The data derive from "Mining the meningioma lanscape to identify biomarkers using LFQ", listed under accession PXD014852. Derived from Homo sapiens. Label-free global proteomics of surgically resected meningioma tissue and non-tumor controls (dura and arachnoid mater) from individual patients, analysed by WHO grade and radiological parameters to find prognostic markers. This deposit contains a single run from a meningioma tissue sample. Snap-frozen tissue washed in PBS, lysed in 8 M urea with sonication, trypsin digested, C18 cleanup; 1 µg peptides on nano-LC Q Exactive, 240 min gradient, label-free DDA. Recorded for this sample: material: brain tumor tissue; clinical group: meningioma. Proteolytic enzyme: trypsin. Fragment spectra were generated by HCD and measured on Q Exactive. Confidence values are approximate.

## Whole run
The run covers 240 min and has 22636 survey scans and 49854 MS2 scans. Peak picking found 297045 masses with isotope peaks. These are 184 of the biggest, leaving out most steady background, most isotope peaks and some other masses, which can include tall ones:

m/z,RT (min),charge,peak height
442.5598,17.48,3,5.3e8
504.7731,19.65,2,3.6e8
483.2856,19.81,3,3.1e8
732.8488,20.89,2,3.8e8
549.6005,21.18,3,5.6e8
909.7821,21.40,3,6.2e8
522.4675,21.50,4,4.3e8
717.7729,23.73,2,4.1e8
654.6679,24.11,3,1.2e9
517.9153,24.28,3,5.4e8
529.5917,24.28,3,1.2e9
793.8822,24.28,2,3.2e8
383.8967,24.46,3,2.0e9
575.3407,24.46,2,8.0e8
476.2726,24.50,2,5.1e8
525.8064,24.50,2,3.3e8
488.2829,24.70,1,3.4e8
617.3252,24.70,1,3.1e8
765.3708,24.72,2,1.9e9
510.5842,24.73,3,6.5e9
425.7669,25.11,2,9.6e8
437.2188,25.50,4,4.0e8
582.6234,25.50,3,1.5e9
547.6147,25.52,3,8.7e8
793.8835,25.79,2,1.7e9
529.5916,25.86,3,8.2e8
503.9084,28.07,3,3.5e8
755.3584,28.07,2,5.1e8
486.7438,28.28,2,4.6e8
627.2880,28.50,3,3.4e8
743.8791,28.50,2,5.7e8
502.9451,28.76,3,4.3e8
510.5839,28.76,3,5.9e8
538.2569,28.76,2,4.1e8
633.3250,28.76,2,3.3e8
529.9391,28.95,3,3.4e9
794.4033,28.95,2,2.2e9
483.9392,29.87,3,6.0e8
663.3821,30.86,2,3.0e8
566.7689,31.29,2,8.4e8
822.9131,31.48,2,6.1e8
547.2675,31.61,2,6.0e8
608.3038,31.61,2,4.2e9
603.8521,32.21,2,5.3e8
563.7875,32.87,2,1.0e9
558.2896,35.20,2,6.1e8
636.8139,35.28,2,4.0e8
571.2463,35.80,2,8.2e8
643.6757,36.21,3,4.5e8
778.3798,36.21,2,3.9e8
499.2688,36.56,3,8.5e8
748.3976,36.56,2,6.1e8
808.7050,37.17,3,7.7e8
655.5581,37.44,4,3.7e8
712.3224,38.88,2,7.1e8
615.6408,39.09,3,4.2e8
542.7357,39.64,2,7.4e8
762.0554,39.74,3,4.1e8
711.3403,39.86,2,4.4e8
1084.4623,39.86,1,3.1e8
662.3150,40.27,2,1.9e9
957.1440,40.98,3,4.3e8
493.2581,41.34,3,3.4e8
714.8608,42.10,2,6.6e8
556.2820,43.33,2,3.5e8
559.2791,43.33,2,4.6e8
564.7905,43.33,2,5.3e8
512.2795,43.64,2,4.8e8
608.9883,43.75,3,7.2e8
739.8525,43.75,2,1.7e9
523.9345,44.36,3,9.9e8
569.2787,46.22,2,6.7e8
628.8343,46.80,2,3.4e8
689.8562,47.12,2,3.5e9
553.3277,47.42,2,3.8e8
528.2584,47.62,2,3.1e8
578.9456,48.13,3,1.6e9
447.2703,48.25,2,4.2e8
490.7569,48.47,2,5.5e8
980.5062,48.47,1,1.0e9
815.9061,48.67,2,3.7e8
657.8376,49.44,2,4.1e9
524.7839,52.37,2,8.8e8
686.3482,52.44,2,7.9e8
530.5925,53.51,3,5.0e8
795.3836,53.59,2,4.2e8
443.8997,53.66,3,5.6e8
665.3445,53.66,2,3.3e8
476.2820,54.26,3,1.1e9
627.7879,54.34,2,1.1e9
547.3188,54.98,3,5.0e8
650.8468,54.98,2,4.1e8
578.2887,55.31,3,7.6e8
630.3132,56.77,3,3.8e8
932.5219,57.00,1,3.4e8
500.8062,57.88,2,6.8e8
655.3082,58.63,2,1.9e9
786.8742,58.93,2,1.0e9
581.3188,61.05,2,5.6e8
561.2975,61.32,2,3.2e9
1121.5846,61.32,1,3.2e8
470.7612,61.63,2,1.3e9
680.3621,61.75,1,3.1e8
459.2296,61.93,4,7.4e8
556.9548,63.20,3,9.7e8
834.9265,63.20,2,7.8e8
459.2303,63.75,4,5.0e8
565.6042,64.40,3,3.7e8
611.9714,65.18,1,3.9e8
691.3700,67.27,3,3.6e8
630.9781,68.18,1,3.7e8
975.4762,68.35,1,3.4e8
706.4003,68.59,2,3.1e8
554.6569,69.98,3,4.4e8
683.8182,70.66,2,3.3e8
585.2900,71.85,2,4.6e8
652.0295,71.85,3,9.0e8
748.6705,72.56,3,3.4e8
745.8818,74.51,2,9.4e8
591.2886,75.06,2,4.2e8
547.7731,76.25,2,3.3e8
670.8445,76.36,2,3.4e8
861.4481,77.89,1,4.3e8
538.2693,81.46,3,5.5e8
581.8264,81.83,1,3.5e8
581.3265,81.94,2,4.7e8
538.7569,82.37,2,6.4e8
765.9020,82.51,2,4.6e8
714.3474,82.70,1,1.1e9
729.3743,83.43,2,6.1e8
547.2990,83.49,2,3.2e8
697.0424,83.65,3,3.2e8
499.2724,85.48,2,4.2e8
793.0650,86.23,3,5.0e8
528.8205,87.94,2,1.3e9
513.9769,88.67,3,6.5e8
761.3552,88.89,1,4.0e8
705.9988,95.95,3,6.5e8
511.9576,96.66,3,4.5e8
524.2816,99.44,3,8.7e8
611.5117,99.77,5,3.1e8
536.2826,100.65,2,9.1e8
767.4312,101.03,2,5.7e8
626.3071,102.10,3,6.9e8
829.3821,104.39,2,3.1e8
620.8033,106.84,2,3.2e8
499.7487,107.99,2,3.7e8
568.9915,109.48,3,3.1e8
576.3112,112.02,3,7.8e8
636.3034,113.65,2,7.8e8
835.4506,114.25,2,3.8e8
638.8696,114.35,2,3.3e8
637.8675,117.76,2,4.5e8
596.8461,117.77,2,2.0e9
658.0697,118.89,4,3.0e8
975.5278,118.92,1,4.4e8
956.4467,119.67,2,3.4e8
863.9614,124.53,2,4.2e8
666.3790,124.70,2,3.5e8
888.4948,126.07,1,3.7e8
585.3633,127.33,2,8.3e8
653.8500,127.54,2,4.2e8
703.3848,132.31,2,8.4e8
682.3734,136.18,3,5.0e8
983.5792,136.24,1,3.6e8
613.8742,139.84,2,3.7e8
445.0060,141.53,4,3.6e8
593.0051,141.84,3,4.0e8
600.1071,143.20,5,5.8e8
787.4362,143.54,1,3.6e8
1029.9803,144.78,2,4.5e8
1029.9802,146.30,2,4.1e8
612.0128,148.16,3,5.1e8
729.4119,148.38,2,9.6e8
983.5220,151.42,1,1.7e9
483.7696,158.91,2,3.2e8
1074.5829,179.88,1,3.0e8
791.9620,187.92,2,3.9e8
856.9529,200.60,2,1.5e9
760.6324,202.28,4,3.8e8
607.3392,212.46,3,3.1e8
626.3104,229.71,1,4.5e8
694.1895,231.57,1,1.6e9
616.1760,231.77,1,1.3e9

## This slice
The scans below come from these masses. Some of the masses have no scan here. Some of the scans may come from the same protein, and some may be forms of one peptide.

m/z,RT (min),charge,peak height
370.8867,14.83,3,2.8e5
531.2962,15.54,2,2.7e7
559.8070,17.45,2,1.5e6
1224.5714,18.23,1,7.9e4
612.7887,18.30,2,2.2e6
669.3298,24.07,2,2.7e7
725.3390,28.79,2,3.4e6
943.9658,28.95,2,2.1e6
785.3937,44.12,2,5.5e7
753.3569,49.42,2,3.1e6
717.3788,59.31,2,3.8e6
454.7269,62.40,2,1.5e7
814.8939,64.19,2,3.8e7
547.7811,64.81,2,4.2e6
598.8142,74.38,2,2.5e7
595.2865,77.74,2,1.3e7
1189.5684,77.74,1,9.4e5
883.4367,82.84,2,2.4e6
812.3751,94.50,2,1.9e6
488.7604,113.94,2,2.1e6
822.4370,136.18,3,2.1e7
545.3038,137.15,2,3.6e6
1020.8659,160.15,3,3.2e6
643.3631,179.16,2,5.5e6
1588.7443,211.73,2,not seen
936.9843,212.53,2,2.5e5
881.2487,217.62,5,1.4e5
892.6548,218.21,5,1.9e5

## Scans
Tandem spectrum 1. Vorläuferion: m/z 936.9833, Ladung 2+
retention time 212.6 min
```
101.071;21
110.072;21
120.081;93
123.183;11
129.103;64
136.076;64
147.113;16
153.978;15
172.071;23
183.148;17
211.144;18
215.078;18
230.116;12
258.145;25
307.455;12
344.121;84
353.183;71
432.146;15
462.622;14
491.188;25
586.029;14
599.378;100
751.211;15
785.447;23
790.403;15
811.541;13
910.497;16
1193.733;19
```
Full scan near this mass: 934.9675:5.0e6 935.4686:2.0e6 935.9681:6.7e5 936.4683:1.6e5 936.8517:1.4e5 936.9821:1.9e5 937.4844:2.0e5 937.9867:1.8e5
Peptide candidates:
1. (carb)-GNEFLFSHLWPLIEK, 35%
Protein: Isoamyl acetate-hydrolyzing esterase 1 homolog (IAH1, Q2TAA2), if the peptide is right
Peak identities:
ion	m/z
Imm-H	110.072
Imm-F	120.081
y1-H2O	129.103
y1	147.113
int PL-CO	183.148
int PL	211.144
b2	215.078
y2-H2O	258.145
b3	344.121
b4	491.188
y5	599.378
b13-H2O++	790.403

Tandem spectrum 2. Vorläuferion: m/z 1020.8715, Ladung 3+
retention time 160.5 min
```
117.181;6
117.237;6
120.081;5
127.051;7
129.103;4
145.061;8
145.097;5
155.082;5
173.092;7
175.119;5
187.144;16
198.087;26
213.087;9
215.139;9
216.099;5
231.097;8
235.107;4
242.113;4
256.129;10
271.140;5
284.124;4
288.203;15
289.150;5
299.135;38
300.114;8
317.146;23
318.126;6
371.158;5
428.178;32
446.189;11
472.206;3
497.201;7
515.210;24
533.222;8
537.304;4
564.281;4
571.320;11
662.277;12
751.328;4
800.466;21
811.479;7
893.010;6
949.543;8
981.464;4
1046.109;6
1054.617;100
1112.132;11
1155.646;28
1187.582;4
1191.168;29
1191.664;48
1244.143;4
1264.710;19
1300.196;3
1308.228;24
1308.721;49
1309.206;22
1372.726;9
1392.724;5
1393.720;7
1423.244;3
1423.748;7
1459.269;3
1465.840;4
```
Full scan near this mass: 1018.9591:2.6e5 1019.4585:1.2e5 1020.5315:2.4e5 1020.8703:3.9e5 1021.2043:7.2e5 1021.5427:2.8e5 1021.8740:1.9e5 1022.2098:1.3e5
Peptide candidates:
1. (carb)-TATESFASDPILYRPVAVALDTKGPEIR, 90%
Protein: Pyruvate kinase PKM (PKM, P14618)
Peak identities:
ion	m/z
Imm-F	120.081
b1	145.061
int AT-CO	145.097
int GP	155.082
int AT	173.092
y1	175.119
b2-H2O	198.087
int DP	213.087
b2	216.099
int TE	231.097
int SF	235.107
int GPE	284.124
y2	288.203
a3	289.150
b3-H2O	299.135
b3	317.146
int ASDP	371.158
b4-H2O	428.178
b4	446.189
b5-H2O	515.210
b5	533.222
y5	571.320
b6-H2O	662.277
b7	751.328
y7	800.466
y15++	811.479
y16++	893.010
y17++	949.543
y19-NH3++	1046.109
y19++	1054.617
y20++	1112.132
y21++	1155.646
y22++	1191.168
y22++ isotope	1191.664
y23++	1264.710
y24++	1308.228
y24++ isotope	1308.721
y25++	1372.726
y14	1465.840

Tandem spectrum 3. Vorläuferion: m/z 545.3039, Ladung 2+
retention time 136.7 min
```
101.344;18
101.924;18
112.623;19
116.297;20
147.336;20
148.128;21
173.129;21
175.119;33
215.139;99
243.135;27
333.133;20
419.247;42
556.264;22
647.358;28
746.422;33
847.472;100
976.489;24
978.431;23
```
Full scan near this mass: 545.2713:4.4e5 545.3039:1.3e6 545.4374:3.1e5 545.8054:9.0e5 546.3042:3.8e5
Peptide candidates:
1. LETVLDMLR, 99%
Protein: Adenylate kinase isoenzyme 1 (AK1, P00568)
Peak identities:
ion	m/z
y1	175.119
a2	215.139
b2	243.135
y3	419.247
y5	647.358
y6	746.422
y7	847.472

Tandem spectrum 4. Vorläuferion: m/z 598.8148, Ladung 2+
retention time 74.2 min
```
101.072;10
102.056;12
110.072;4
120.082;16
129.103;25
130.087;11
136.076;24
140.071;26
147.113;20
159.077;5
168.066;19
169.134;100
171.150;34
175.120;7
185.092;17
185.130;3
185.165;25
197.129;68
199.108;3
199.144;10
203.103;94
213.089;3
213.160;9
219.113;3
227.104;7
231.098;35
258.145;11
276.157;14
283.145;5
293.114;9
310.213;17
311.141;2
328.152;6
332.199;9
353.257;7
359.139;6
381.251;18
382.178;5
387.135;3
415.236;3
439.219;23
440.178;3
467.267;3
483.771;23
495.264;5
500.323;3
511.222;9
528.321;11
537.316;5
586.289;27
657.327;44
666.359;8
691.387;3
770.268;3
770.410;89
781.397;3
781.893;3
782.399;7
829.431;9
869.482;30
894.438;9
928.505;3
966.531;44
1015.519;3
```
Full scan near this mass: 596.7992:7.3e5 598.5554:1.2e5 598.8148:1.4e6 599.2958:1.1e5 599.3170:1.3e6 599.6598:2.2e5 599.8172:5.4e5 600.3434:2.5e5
Peptide candidates:
1. TEPVIAFYEK, 99%
Protein: Adenylate kinase isoenzyme 1 (AK1, P00568)
Peak identities:
ion	m/z
Imm-E	102.056
Imm-F	120.082
y1-H2O	129.103
y1-NH3	130.087
Imm-Y	136.076
y1	147.113
int PV-CO	169.134
int IA	185.130
int VI-CO	185.165
int PV	197.129
int EP-CO	199.108
a2	203.103
b2-H2O	213.089
int VI	213.160
int AF	219.113
int EP	227.104
b2	231.098
y2-H2O	258.145
y2	276.157
int FY-CO	283.145
int YE	293.114
int PVI	310.213
int FY	311.141
b3	328.152
int IAF	332.199
int PVIA	381.251
int AFY	382.178
y3	439.219
y8++	483.771
int IAFY	495.264
int AFYE	511.222
int PVIAF	528.321
y4	586.289
y5	657.327
int PVIAFY	691.387
y6	770.410
y7	869.482
y8	966.531

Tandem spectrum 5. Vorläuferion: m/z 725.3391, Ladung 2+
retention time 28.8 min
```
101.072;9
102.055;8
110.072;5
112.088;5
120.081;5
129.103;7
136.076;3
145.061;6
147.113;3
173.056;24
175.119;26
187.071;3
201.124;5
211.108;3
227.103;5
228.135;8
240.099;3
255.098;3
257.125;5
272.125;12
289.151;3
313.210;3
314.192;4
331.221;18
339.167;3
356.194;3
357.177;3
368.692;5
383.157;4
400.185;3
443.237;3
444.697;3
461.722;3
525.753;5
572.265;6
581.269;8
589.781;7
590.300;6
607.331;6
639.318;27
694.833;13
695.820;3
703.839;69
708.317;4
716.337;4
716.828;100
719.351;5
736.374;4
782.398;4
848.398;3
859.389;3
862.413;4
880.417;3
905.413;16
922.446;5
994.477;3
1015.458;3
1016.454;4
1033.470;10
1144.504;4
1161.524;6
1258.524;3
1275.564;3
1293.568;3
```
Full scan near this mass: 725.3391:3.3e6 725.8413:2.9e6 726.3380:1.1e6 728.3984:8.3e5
Peptide candidates:
1. (carb)-EVQQGEEFERR, 90%
Protein: Adenylate kinase isoenzyme 1 (AK1, P00568)
Peak identities:
ion	m/z
Imm-Q	101.072
Imm-E	102.055
Imm-R-NH3	112.088
Imm-F	120.081
a1	145.061
b1	173.056
y1	175.119
int GE	187.071
int VQ	228.135
int QQ	257.125
b2	272.125
y2-H2O	313.210
y2-NH3	314.192
y2	331.221
int VQQ	356.194
y5++	368.692
b3-NH3	383.157
b3	400.185
y3-NH3	443.237
y7++	461.722
y8++	525.753
y9-NH3++	581.269
y9++	589.781
y4-NH3	590.300
y4	607.331
y10++	639.318
parent-H2O++	716.337
parent-NH3++	716.828
y5-NH3	719.351
y5	736.374
y6-NH3	848.398
y7-NH3	905.413
y7	922.446
y8-NH3	1033.470
y9-NH3	1161.524
b10	1275.564

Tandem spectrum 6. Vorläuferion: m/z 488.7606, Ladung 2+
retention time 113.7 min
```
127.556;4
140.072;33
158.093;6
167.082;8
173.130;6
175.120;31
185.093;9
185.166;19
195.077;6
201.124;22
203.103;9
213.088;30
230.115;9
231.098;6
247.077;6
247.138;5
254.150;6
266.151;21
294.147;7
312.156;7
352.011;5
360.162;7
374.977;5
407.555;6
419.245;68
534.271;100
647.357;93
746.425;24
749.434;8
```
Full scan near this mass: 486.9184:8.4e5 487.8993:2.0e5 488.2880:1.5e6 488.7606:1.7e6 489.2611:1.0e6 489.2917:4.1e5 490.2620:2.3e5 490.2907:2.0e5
Relative to scan 3, this peptide measures about 113.09 Da lighter. Shared peaks include scan 3's y1, y3, y5 and y6.
Peptide candidates:
1. ETVLDMLR, 99%
Protein: Adenylate kinase isoenzyme 1 (AK1, P00568)
Peak identities:
ion	m/z
y1-NH3	158.093
int TV-CO	173.130
y1	175.120
int TV	201.124
a2	203.103
b2-H2O	213.088
b2	231.098
int DM	247.077
b3-H2O	312.156
int LDM	360.162
y3	419.245
y4	534.271
y5	647.357
y6	746.425

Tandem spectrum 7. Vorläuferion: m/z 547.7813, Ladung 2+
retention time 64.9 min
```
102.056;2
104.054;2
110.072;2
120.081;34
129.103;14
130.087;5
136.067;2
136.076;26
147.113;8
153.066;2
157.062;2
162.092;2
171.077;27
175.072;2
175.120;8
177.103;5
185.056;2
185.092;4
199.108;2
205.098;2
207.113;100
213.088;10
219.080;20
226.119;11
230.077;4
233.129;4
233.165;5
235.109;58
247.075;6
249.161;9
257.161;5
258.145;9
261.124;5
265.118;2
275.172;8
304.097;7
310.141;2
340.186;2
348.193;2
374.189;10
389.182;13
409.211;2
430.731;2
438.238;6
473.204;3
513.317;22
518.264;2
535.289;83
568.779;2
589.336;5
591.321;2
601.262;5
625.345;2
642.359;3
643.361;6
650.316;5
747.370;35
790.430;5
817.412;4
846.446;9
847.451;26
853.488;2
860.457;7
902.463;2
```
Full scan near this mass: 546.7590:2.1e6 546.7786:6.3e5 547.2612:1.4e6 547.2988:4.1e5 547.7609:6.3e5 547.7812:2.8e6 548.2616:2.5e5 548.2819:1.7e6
Peptide candidates:
1. SFLPDPYQK, 99%
Protein: Prosaposin (PSAP, P07602)
Peak identities:
ion	m/z
Imm-F	120.081
y1-H2O	129.103
y1-NH3	130.087
Imm-Y	136.076
y1	147.113
int PD-CO	185.092
a2	207.113
int PD	213.088
int PY-CO	233.129
b2	235.109
y2-H2O	257.161
y2-NH3	258.145
int PY	261.124
y2	275.172
int PDP	310.141
b3	348.193
y6++	374.189
int PYQ	389.182
y7++	430.731
y3	438.238
int PDPY	473.204
y4-NH3	518.264
y4	535.289
int PDPYQ	601.262
y5	650.316
y6	747.370
y7	860.457

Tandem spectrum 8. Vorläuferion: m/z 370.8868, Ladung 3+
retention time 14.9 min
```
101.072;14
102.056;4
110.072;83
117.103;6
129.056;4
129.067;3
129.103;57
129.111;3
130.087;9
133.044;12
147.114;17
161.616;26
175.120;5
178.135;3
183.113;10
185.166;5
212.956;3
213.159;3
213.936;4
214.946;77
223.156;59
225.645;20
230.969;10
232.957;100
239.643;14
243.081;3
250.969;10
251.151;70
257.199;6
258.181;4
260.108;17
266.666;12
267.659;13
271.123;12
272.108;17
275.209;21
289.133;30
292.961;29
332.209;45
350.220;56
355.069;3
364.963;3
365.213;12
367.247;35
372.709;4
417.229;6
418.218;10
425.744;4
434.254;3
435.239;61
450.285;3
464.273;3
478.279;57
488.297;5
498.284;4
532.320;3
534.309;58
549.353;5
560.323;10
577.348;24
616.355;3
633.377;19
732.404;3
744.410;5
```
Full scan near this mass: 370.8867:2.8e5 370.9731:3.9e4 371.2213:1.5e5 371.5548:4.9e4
Peptide candidates:
1. HIVQVVC(cam)KK, 99%
Protein: Chloride intracellular channel protein 1 (CLIC1, O00299)
Peak identities:
ion	m/z
Imm-Q	101.072
Imm-H	110.072
y1-H2O	129.103
y1-NH3	130.087
Imm-C(cam)	133.044
y1	147.114
int IV-CO	185.166
int IV	213.159
a2	223.156
b4++	239.643
b2	251.151
y2-H2O	257.199
y2-NH3	258.181
int VC(cam)	260.108
y4++	267.659
y2	275.209
int C(cam)K	289.133
b3-H2O	332.209
b3	350.220
parent-NH3+++	365.213
y6-NH3++	372.709
y3-H2O	417.229
y3-NH3	418.218
y3	435.239
a4	450.285
b4	478.279
y4	534.309
a5	549.353
b5-NH3	560.323
b5	577.348
y5-NH3	616.355
y5	633.377
y6-NH3	744.410

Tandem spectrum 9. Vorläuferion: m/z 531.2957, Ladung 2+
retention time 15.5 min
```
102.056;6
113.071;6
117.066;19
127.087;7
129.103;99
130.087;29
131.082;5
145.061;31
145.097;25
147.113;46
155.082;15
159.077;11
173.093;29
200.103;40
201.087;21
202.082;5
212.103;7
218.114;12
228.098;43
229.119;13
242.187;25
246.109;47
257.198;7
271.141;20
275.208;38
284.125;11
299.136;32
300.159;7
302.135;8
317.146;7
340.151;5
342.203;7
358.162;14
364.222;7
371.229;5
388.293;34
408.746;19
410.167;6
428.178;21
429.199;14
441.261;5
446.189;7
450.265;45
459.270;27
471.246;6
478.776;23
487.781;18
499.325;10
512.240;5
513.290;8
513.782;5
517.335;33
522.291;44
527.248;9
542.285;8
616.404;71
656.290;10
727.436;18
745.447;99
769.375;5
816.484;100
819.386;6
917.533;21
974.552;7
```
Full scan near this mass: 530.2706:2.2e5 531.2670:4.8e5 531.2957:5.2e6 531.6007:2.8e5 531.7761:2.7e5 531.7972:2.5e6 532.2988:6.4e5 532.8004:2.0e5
Peptide candidates:
1. SGTAEVELKK, 99%
Protein: Pyruvate kinase PKM (PKM, P14618)
Peak identities:
ion	m/z
Imm-E	102.056
a2	117.066
y1-H2O	129.103
y1-NH3	130.087
int GT-CO	131.082
b2	145.061
int TA-CO	145.097
y1	147.113
int TA-H2O	155.082
int GT	159.077
int TA	173.093
int AE	201.087
a3	218.114
b3-H2O	228.098
int EV	229.119
int LK	242.187
b3	246.109
y2-H2O	257.198
y2	275.208
int TAE-H2O	284.125
b4-H2O	299.136
int TAE	302.135
b4	317.146
int EVE-H2O	340.151
int VEL	342.203
int EVE	358.162
y6-H2O++	364.222
int ELK	371.229
y3	388.293
y7++	408.746
b5-H2O	428.178
int AEVE	429.199
b5	446.189
y8-H2O++	450.265
y8++	459.270
int EVEL	471.246
y9-H2O++	478.776
y9++	487.781
y4-H2O	499.325
y4	517.335
parent-H2O++	522.291
b6-H2O	527.248
y5	616.404
b7-H2O	656.290
y6-H2O	727.436
y6	745.447
b8-H2O	769.375
y7	816.484
y8	917.533
y9	974.552

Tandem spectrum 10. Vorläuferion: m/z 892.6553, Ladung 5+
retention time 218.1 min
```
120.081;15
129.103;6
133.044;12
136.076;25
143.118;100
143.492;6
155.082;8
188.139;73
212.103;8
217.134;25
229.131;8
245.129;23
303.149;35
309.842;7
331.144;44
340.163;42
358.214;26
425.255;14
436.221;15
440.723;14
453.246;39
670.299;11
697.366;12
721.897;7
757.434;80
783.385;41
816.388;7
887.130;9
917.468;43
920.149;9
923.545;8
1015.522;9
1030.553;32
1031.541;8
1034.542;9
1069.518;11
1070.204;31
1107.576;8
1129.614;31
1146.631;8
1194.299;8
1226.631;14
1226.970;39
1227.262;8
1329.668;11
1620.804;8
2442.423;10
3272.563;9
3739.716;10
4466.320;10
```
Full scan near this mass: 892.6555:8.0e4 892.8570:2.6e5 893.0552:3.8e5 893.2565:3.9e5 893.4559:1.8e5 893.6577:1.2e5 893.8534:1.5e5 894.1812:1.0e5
Peptide candidates:
1. (cam)-LC(cam)PGGQLPFLLYGTEVHTDTNKIEEFLEAVLC(cam)PPRYPK, 40%
Protein: Chloride intracellular channel protein 1 (CLIC1, O00299), if the peptide is right
Peak identities:
ion	m/z
Imm-F	120.081
y1-H2O	129.103
Imm-C(cam)	133.044
Imm-Y	136.076
a1	143.118
int PG	155.082
int PGG	212.103
int PF-CO	217.134
int PF	245.129
a2	303.149
b2	331.144
int PGGQ	340.163
int LPF	358.214
int PGGQL	453.246
b6	670.299
y12++	721.897
y6	757.434
b7	783.385
y7	917.468
y8	1030.553
y9	1129.614

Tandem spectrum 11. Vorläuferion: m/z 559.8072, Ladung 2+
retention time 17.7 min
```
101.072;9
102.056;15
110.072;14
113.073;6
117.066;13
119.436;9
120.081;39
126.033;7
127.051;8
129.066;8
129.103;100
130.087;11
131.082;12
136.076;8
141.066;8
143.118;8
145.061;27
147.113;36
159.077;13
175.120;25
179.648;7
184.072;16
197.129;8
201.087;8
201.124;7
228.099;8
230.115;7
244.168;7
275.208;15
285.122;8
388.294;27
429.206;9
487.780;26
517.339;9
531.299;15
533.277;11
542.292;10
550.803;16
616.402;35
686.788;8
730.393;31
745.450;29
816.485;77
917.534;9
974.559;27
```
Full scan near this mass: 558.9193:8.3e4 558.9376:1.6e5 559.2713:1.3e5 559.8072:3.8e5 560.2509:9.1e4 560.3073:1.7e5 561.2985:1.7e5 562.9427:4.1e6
Against scan 9, the neutral mass is about 57.02 Da heavier. Recurring here: scan 9's y3, y4, y5, y6, y7, y8, y9 and y9++.
Peptide candidates:
1. GSGTAEVELKK, 99%
Protein: Pyruvate kinase PKM (PKM, P14618)
Peak identities:
ion	m/z
Imm-E	102.056
a2	117.066
b2-H2O	127.051
y1-H2O	129.103
y1-NH3	130.087
int GT-CO	131.082
int GT-H2O	141.066
b2	145.061
y1	147.113
int GT	159.077
b3-H2O	184.072
int AE	201.087
int GTA	230.115
y2	275.208
b4-H2O	285.122
y3	388.294
y9++	487.780
y4	517.339
y10++	531.299
parent-H2O++	550.803
y5	616.402
y6	745.450
y7	816.485
y8	917.534
y9	974.559

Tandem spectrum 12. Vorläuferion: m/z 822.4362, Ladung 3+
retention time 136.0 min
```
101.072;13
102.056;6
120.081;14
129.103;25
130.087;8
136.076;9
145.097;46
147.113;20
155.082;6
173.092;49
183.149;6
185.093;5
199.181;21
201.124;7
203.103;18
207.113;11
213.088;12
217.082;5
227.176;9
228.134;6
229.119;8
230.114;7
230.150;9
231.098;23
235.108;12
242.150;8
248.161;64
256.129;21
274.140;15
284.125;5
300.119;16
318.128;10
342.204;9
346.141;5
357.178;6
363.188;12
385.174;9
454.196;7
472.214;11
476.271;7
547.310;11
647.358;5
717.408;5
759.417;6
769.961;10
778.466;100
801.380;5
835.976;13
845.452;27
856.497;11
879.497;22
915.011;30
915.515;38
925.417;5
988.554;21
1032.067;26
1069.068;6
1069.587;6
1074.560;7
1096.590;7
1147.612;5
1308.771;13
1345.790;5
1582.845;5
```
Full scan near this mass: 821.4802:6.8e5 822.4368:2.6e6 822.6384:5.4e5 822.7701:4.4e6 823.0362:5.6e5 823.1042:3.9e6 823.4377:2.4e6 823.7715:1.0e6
Peptide candidates:
1. TATESFASDPILYRPVAVALDTK, 99%
Protein: Pyruvate kinase PKM (PKM, P14618)
Peak identities:
ion	m/z
Imm-E	102.056
Imm-F	120.081
y1-H2O	129.103
y1-NH3	130.087
Imm-Y	136.076
a2	145.097
y1	147.113
b2-H2O	155.082
b2	173.092
int DP-CO	185.093
int IL-CO	199.181
int LD-CO	201.124
int TE-CO	203.103
int SF-CO	207.113
int DP	213.088
int ES	217.082
int IL	227.176
int LD	229.119
y2-H2O	230.150
int TE	231.098
int SF	235.108
int AVA	242.150
y2	248.161
b3-H2O	256.129
b3	274.140
int SDP	300.119
int TES	318.128
y3	363.188
b4-H2O	385.174
y4	476.271
y5	547.310
y7	717.408
y14-NH3++	769.961
y14++	778.466
y15++	835.976
y16++	879.497
y17++	915.011
y17++ isotope	915.515
y18++	988.554
y19++	1032.067
y20++	1096.590
y12	1345.790

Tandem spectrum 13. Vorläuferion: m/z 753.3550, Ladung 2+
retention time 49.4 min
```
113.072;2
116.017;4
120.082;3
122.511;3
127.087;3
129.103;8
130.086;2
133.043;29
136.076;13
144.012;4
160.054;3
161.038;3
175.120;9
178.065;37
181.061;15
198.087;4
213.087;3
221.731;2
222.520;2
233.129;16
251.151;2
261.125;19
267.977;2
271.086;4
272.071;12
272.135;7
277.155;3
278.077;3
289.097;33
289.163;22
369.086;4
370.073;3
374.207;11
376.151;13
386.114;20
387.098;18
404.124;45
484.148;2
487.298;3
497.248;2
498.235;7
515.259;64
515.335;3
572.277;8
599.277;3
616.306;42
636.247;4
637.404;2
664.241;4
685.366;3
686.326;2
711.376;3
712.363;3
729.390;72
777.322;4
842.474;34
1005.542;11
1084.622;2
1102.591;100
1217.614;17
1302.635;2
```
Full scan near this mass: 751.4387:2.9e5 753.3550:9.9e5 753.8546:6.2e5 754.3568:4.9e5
Peptide candidates:
1. C(cam)QDPYILTPENR, 99%
Protein: EGF-containing fibulin-like extracellular matrix protein 1 (EFEMP1, Q12805)
Peak identities:
ion	m/z
a1	133.043
Imm-Y	136.076
y1	175.120
int DP	213.087
int PY-CO	233.129
int PY	261.125
b2-H2O	271.086
b2-NH3	272.071
y2-NH3	272.135
int YI	277.155
b2	289.097
y2	289.163
int PYI	374.207
int DPY	376.151
b3-H2O	386.114
b3-NH3	387.098
b3	404.124
b4-NH3	484.148
y4-H2O	497.248
y4-NH3	498.235
y4	515.259
y5-NH3	599.277
y5	616.306
a5	636.247
b5	664.241
y6-H2O	711.376
y6-NH3	712.363
y6	729.390
b6	777.322
y7	842.474
y8	1005.542
y9	1102.591
y10	1217.614

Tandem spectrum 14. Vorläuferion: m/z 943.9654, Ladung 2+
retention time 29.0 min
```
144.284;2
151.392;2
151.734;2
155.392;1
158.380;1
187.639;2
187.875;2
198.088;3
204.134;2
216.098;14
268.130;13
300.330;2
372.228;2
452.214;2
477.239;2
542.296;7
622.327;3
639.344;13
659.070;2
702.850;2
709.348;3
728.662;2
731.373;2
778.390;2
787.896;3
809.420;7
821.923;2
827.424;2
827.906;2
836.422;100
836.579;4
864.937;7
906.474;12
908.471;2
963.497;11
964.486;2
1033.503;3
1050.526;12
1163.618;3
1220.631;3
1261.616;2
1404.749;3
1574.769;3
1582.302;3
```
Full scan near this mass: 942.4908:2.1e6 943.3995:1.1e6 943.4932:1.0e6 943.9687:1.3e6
Peptide candidates:
1. RRM(ox)ATFGSAGSINYPDK, 60%
Protein: SLIT-ROBO Rho GTPase-activating protein 3 (SRGAP3, O43295), if the peptide is right
Peak identities:
ion	m/z
int GSA-H2O	198.088
int GSA	216.098
y6-H2O	731.373
b7	836.422
y9	964.486
b10-H2O	1033.503

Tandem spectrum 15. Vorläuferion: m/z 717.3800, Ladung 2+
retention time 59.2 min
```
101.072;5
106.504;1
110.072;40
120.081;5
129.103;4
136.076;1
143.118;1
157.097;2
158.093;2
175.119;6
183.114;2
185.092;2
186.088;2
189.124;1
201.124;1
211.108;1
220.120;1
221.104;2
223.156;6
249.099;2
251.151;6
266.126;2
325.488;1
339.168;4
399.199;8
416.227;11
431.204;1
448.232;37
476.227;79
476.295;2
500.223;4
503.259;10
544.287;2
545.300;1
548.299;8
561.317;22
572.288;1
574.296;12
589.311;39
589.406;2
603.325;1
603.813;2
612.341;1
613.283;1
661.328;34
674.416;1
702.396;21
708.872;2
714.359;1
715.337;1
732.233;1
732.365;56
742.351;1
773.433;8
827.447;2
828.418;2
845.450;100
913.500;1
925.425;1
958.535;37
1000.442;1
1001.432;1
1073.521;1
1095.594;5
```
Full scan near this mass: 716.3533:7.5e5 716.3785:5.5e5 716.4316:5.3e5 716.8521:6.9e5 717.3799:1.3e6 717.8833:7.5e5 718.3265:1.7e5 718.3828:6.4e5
Peptide candidates:
1. (pyro)-QVQHILASASPSGR, 99%
Protein: Protein transport protein Sec31A (SEC31A, O94979)
Peak identities:
ion	m/z
Imm-Q	101.072
Imm-H	110.072
int SP-CO	157.097
y1-NH3	158.093
y1	175.119
a2	183.114
int SP	185.092
b2	211.108
int HI-CO	223.156
int HI	251.151
int QH	266.126
b3	339.168
y4-NH3	399.199
y4	416.227
a4	448.232
b4	476.227
y5	503.259
y11++	548.299
a5	561.317
b5-NH3	572.288
y6	574.296
b5	589.311
y12-H2O++	603.325
y12-NH3++	603.813
y7	661.328
b6	702.396
parent-NH3++	708.872
y8-H2O	714.359
y8-NH3	715.337
y8	732.365
b7	773.433
y9-H2O	827.447
y9-NH3	828.418
y9	845.450
b9-H2O	913.500
y10	958.535
y11	1095.594

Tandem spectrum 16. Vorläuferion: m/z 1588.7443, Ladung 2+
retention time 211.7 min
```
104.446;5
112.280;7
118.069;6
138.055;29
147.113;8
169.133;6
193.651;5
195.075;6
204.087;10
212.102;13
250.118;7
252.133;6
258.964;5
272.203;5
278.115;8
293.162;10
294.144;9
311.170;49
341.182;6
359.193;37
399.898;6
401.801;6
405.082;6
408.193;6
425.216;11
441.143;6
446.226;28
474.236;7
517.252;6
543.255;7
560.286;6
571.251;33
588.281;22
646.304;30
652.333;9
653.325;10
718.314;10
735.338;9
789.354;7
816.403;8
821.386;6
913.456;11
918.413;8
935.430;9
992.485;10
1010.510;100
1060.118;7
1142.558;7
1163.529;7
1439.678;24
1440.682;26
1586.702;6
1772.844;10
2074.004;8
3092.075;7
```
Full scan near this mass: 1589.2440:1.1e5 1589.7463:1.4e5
Peptide candidates:
1. NPVNYFAEVEQIAFDPSNMPPGIEASPDK, 99%
Protein: Catalase (CAT, P04040)
Peak identities:
ion	m/z
y1	147.113
b2-NH3	195.075
b2	212.102
int NY-CO	250.118
int PPG	252.133
int NY	278.115
b3-H2O	293.162
b3-NH3	294.144
b3	311.170
y3-H2O	341.182
y3	359.193
b4-NH3	408.193
b4	425.216
y4	446.226
int PVNY	474.236
y5	517.252
b5-NH3	571.251
b5	588.281
y6	646.304
b6-NH3	718.314
b6	735.338
b7-NH3	789.354
y8	816.403
y9	913.456
b8-NH3	918.413
b8	935.430
y10-H2O	992.485
y10	1010.510
b10	1163.529
y14	1439.678
y14 isotope	1440.682
y17	1772.844

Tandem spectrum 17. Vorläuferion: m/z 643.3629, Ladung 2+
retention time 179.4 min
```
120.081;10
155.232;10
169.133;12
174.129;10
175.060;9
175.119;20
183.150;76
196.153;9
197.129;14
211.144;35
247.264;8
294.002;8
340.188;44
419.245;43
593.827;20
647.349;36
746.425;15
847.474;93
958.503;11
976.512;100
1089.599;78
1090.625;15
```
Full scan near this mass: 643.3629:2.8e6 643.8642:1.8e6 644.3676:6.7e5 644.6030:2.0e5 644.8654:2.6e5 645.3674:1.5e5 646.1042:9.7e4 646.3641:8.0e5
Relative to scan 3, the neutral mass is about 196.12 Da heavier. Shared peaks include scan 3's y1, y3, y5, y6 and y7.
Peptide candidates:
1. VPLETVLDMLR, 99%
Protein: Adenylate kinase isoenzyme 1 (AK1, P00568)
Peak identities:
ion	m/z
a2	169.133
y1	175.119
int PL-CO	183.150
b2	197.129
int PL	211.144
int PLE	340.188
y3	419.245
y10++	593.827
y5	647.349
y6	746.425
y7	847.474
y8-H2O	958.503
y8	976.512
y9	1089.599

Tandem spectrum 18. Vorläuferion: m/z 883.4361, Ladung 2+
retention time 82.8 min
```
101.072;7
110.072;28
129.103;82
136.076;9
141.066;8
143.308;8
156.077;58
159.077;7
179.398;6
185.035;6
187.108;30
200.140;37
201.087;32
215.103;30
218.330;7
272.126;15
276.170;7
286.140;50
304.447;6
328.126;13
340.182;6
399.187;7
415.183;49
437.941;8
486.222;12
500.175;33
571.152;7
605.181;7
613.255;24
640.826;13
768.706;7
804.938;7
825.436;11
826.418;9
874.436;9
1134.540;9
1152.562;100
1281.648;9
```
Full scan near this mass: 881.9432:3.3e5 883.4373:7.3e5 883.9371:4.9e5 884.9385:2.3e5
Peptide candidates:
1. DVAEAKPELSLLGDGDH, 99%
Protein: Isoamyl acetate-hydrolyzing esterase 1 homolog (IAH1, Q2TAA2)
Peak identities:
ion	m/z
Imm-H	110.072
y1	156.077
a2	187.108
int AK	200.140
int AE	201.087
b2	215.103
int AEA	272.126
b3	286.140
y3	328.126
b4	415.183
b5	486.222
y5	500.175
y6	613.255
y12++	640.826
parent-H2O++	874.436
y11-H2O	1134.540
y11	1152.562

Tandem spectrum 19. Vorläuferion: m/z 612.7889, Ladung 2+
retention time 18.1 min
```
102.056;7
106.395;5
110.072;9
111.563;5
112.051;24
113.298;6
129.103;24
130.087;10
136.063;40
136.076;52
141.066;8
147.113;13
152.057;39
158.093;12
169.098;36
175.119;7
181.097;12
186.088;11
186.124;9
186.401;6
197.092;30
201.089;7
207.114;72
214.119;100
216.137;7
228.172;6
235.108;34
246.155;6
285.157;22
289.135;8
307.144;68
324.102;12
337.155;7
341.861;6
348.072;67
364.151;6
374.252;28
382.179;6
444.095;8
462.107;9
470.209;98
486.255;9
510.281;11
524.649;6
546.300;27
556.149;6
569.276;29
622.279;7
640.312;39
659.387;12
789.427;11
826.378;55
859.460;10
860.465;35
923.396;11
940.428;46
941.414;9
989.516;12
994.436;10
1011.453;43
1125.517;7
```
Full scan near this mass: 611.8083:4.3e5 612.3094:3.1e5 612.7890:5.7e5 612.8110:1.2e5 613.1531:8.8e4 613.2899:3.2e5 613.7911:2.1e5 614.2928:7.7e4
Peptide candidates:
1. VNANGEAVYC(cam)K, 99%
Protein: Catalase (CAT, P04040)
Peak identities:
ion	m/z
Imm-E	102.056
y1-H2O	129.103
y1-NH3	130.087
Imm-Y	136.076
y1	147.113
int NA-CO	158.093
int NA	186.088
a2	186.124
b2-NH3	197.092
int EA	201.089
b2	214.119
b3	285.157
y2-H2O	289.135
y2	307.144
int YC(cam)	324.102
b4-NH3	382.179
y3	470.209
y4	569.276
y5	640.312
y7	826.378
y8-NH3	923.396
y8	940.428
y9-NH3	994.436
y9	1011.453
y10	1125.517

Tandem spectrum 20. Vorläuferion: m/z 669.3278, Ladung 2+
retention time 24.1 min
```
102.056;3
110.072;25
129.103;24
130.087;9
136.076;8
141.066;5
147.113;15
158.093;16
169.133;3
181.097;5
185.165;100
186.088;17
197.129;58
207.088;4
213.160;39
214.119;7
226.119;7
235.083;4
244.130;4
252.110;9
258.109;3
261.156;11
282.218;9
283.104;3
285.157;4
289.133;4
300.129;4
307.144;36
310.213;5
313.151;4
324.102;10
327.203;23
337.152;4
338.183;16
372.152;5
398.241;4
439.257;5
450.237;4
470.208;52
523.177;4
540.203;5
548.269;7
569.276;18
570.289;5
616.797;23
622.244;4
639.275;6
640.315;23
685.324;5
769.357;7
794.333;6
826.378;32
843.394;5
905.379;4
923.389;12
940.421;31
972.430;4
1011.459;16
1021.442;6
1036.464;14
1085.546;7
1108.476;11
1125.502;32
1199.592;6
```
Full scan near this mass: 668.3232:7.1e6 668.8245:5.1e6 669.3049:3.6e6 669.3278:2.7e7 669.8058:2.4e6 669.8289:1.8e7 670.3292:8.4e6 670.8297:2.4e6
Compared with scan 19, this peptide measures about 113.08 Da heavier. Shared peaks include scan 19's y2, y3, y4, y5, y7, y8, y9 and y10. Shifted by that mass: that scan's b2 to 327.203 (b3 here), b3 to 398.241 (b4 here).
Peptide candidates:
1. LVNANGEAVYC(cam)K, 99%
Protein: Catalase (CAT, P04040)
Peak identities:
ion	m/z
Imm-E	102.056
y1-H2O	129.103
y1-NH3	130.087
Imm-Y	136.076
y1	147.113
int NA-CO	158.093
a2	185.165
int NA	186.088
b2	213.160
int VN	214.119
int GEA	258.109
int VNA	285.157
y2-H2O	289.133
int NAN	300.129
y2	307.144
int YC(cam)	324.102
b3	327.203
int ANGE	372.152
b4	398.241
y3	470.208
y4	569.276
y5	640.315
y6	769.357
y7	826.378
y8-NH3	923.389
y8	940.421
y9	1011.459
y10-NH3	1108.476
y10	1125.502

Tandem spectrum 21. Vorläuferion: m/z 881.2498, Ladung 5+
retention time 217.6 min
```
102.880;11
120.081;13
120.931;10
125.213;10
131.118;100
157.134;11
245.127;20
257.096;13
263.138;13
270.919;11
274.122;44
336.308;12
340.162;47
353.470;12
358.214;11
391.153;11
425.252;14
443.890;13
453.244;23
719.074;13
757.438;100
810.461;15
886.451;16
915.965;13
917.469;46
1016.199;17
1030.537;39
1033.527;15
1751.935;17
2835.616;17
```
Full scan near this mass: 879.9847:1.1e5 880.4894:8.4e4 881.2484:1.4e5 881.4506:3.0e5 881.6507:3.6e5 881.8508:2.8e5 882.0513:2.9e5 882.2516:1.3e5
Peptide candidates:
1. LC(cam)PGGQLPFLLYGTEVHTDTNKIEEFLEAVLC(cam)PPRYPK, 60%
Protein: Chloride intracellular channel protein 1 (CLIC1, O00299), if the peptide is right
Peak identities:
ion	m/z
Imm-F	120.081
b2	274.122
int PGGQ	340.162
int LPF	358.214
int PGGQL	453.244
y6	757.438
y22+++	886.451
y15-NH3++	915.965
y7	917.469
y8	1030.537

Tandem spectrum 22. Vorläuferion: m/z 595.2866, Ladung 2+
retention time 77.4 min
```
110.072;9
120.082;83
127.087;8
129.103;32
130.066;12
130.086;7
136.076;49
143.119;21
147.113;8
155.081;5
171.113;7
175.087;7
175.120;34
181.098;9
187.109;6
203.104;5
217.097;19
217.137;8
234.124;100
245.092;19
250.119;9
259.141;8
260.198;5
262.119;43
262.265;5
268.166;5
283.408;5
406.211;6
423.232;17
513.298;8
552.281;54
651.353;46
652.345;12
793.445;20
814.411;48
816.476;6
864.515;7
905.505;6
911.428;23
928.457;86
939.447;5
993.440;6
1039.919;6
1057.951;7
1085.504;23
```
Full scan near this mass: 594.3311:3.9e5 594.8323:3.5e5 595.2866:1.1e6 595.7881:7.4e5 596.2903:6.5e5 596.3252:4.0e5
Peptide candidates:
1. NFNYVEFTR, 99%
Protein: Myosin regulatory light polypeptide 9 (MYL9, P24844)
Peak identities:
ion	m/z
Imm-F	120.082
Imm-Y	136.076
y1	175.120
a2	234.124
b2-NH3	245.092
y2-NH3	259.141
b2	262.119
y3-NH3	406.211
y3	423.232
y4	552.281
y5	651.353
y6	814.411
y7-NH3	911.428
y7	928.457

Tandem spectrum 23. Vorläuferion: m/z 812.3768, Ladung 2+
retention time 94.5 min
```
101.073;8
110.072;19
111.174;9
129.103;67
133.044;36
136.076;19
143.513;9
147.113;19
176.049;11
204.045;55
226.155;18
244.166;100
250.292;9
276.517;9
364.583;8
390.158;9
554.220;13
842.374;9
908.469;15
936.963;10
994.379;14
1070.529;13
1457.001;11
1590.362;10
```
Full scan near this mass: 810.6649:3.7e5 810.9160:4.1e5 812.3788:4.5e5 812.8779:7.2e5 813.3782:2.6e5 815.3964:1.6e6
Peptide candidates:
1. (carb)-C(cam)VNHYGGYLC(cam)LPK, 40%
Protein: EGF-containing fibulin-like extracellular matrix protein 1 (EFEMP1, Q12805), if the peptide is right
Peak identities:
ion	m/z
Imm-H	110.072
y1-H2O	129.103
Imm-C(cam)	133.044
Imm-Y	136.076
y1	147.113
a1	176.049
b1	204.045
y2-H2O	226.155
y2	244.166
b4	554.220
b8	994.379
y9	1070.529

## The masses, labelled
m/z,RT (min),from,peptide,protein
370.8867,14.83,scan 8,HIVQVVC(cam)KK,CLIC1
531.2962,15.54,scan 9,SGTAEVELKK,PKM
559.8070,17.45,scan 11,GSGTAEVELKK,PKM
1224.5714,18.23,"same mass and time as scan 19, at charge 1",VNANGEAVYC(cam)K,CAT
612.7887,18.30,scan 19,VNANGEAVYC(cam)K,CAT
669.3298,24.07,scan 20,LVNANGEAVYC(cam)K,CAT
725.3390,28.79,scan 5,(carb)-EVQQGEEFERR,AK1
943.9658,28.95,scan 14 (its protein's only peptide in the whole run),RRM(ox)ATFGSAGSINYPDK (uncertain),"SRGAP3, if the peptide is right (rests on one peptide)"
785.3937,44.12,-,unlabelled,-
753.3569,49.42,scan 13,C(cam)QDPYILTPENR,EFEMP1
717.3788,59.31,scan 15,(pyro)-QVQHILASASPSGR,SEC31A
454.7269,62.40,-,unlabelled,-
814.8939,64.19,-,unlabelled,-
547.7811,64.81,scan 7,SFLPDPYQK,PSAP
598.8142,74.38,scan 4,TEPVIAFYEK,AK1
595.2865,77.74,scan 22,NFNYVEFTR,MYL9
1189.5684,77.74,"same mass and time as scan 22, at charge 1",NFNYVEFTR,MYL9
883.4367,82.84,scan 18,DVAEAKPELSLLGDGDH,IAH1
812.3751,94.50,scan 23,(carb)-C(cam)VNHYGGYLC(cam)LPK (only a guess),"EFEMP1, if the peptide is right"
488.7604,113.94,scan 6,ETVLDMLR,AK1
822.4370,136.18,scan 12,TATESFASDPILYRPVAVALDTK,PKM
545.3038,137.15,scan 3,LETVLDMLR,AK1
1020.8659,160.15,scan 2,(carb)-TATESFASDPILYRPVAVALDTKGPEIR,PKM
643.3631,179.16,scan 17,VPLETVLDMLR,AK1
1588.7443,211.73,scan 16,NPVNYFAEVEQIAFDPSNMPPGIEASPDK,CAT
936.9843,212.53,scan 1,(carb)-GNEFLFSHLWPLIEK (only a guess),"IAH1, if the peptide is right"
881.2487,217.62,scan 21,LC(cam)PGGQLPFLLYGTEVHTDTNKIEEFLEAVLC(cam)PPRYPK (uncertain),"CLIC1, if the peptide is right"
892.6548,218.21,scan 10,(cam)-LC(cam)PGGQLPFLLYGTEVHTDTNKIEEFLEAVLC(cam)PPRYPK (only a guess),"CLIC1, if the peptide is right"

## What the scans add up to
- Scans 2, 9, 11 and 12: 4 peptides of Pyruvate kinase PKM (PKM, P14618). These scans cover residues 93-120 and 126-136 of its 531 residues.
- Scans 3, 4, 5, 6 and 17: 5 peptides of Adenylate kinase isoenzyme 1 (AK1, P00568). These scans cover residues 67-77, 98-108 and 157-166 of its 194 residues.
- Scans 16, 19 and 20: 3 peptides of Catalase (CAT, P04040). These scans cover residues 222-233 and 321-349 of its 527 residues.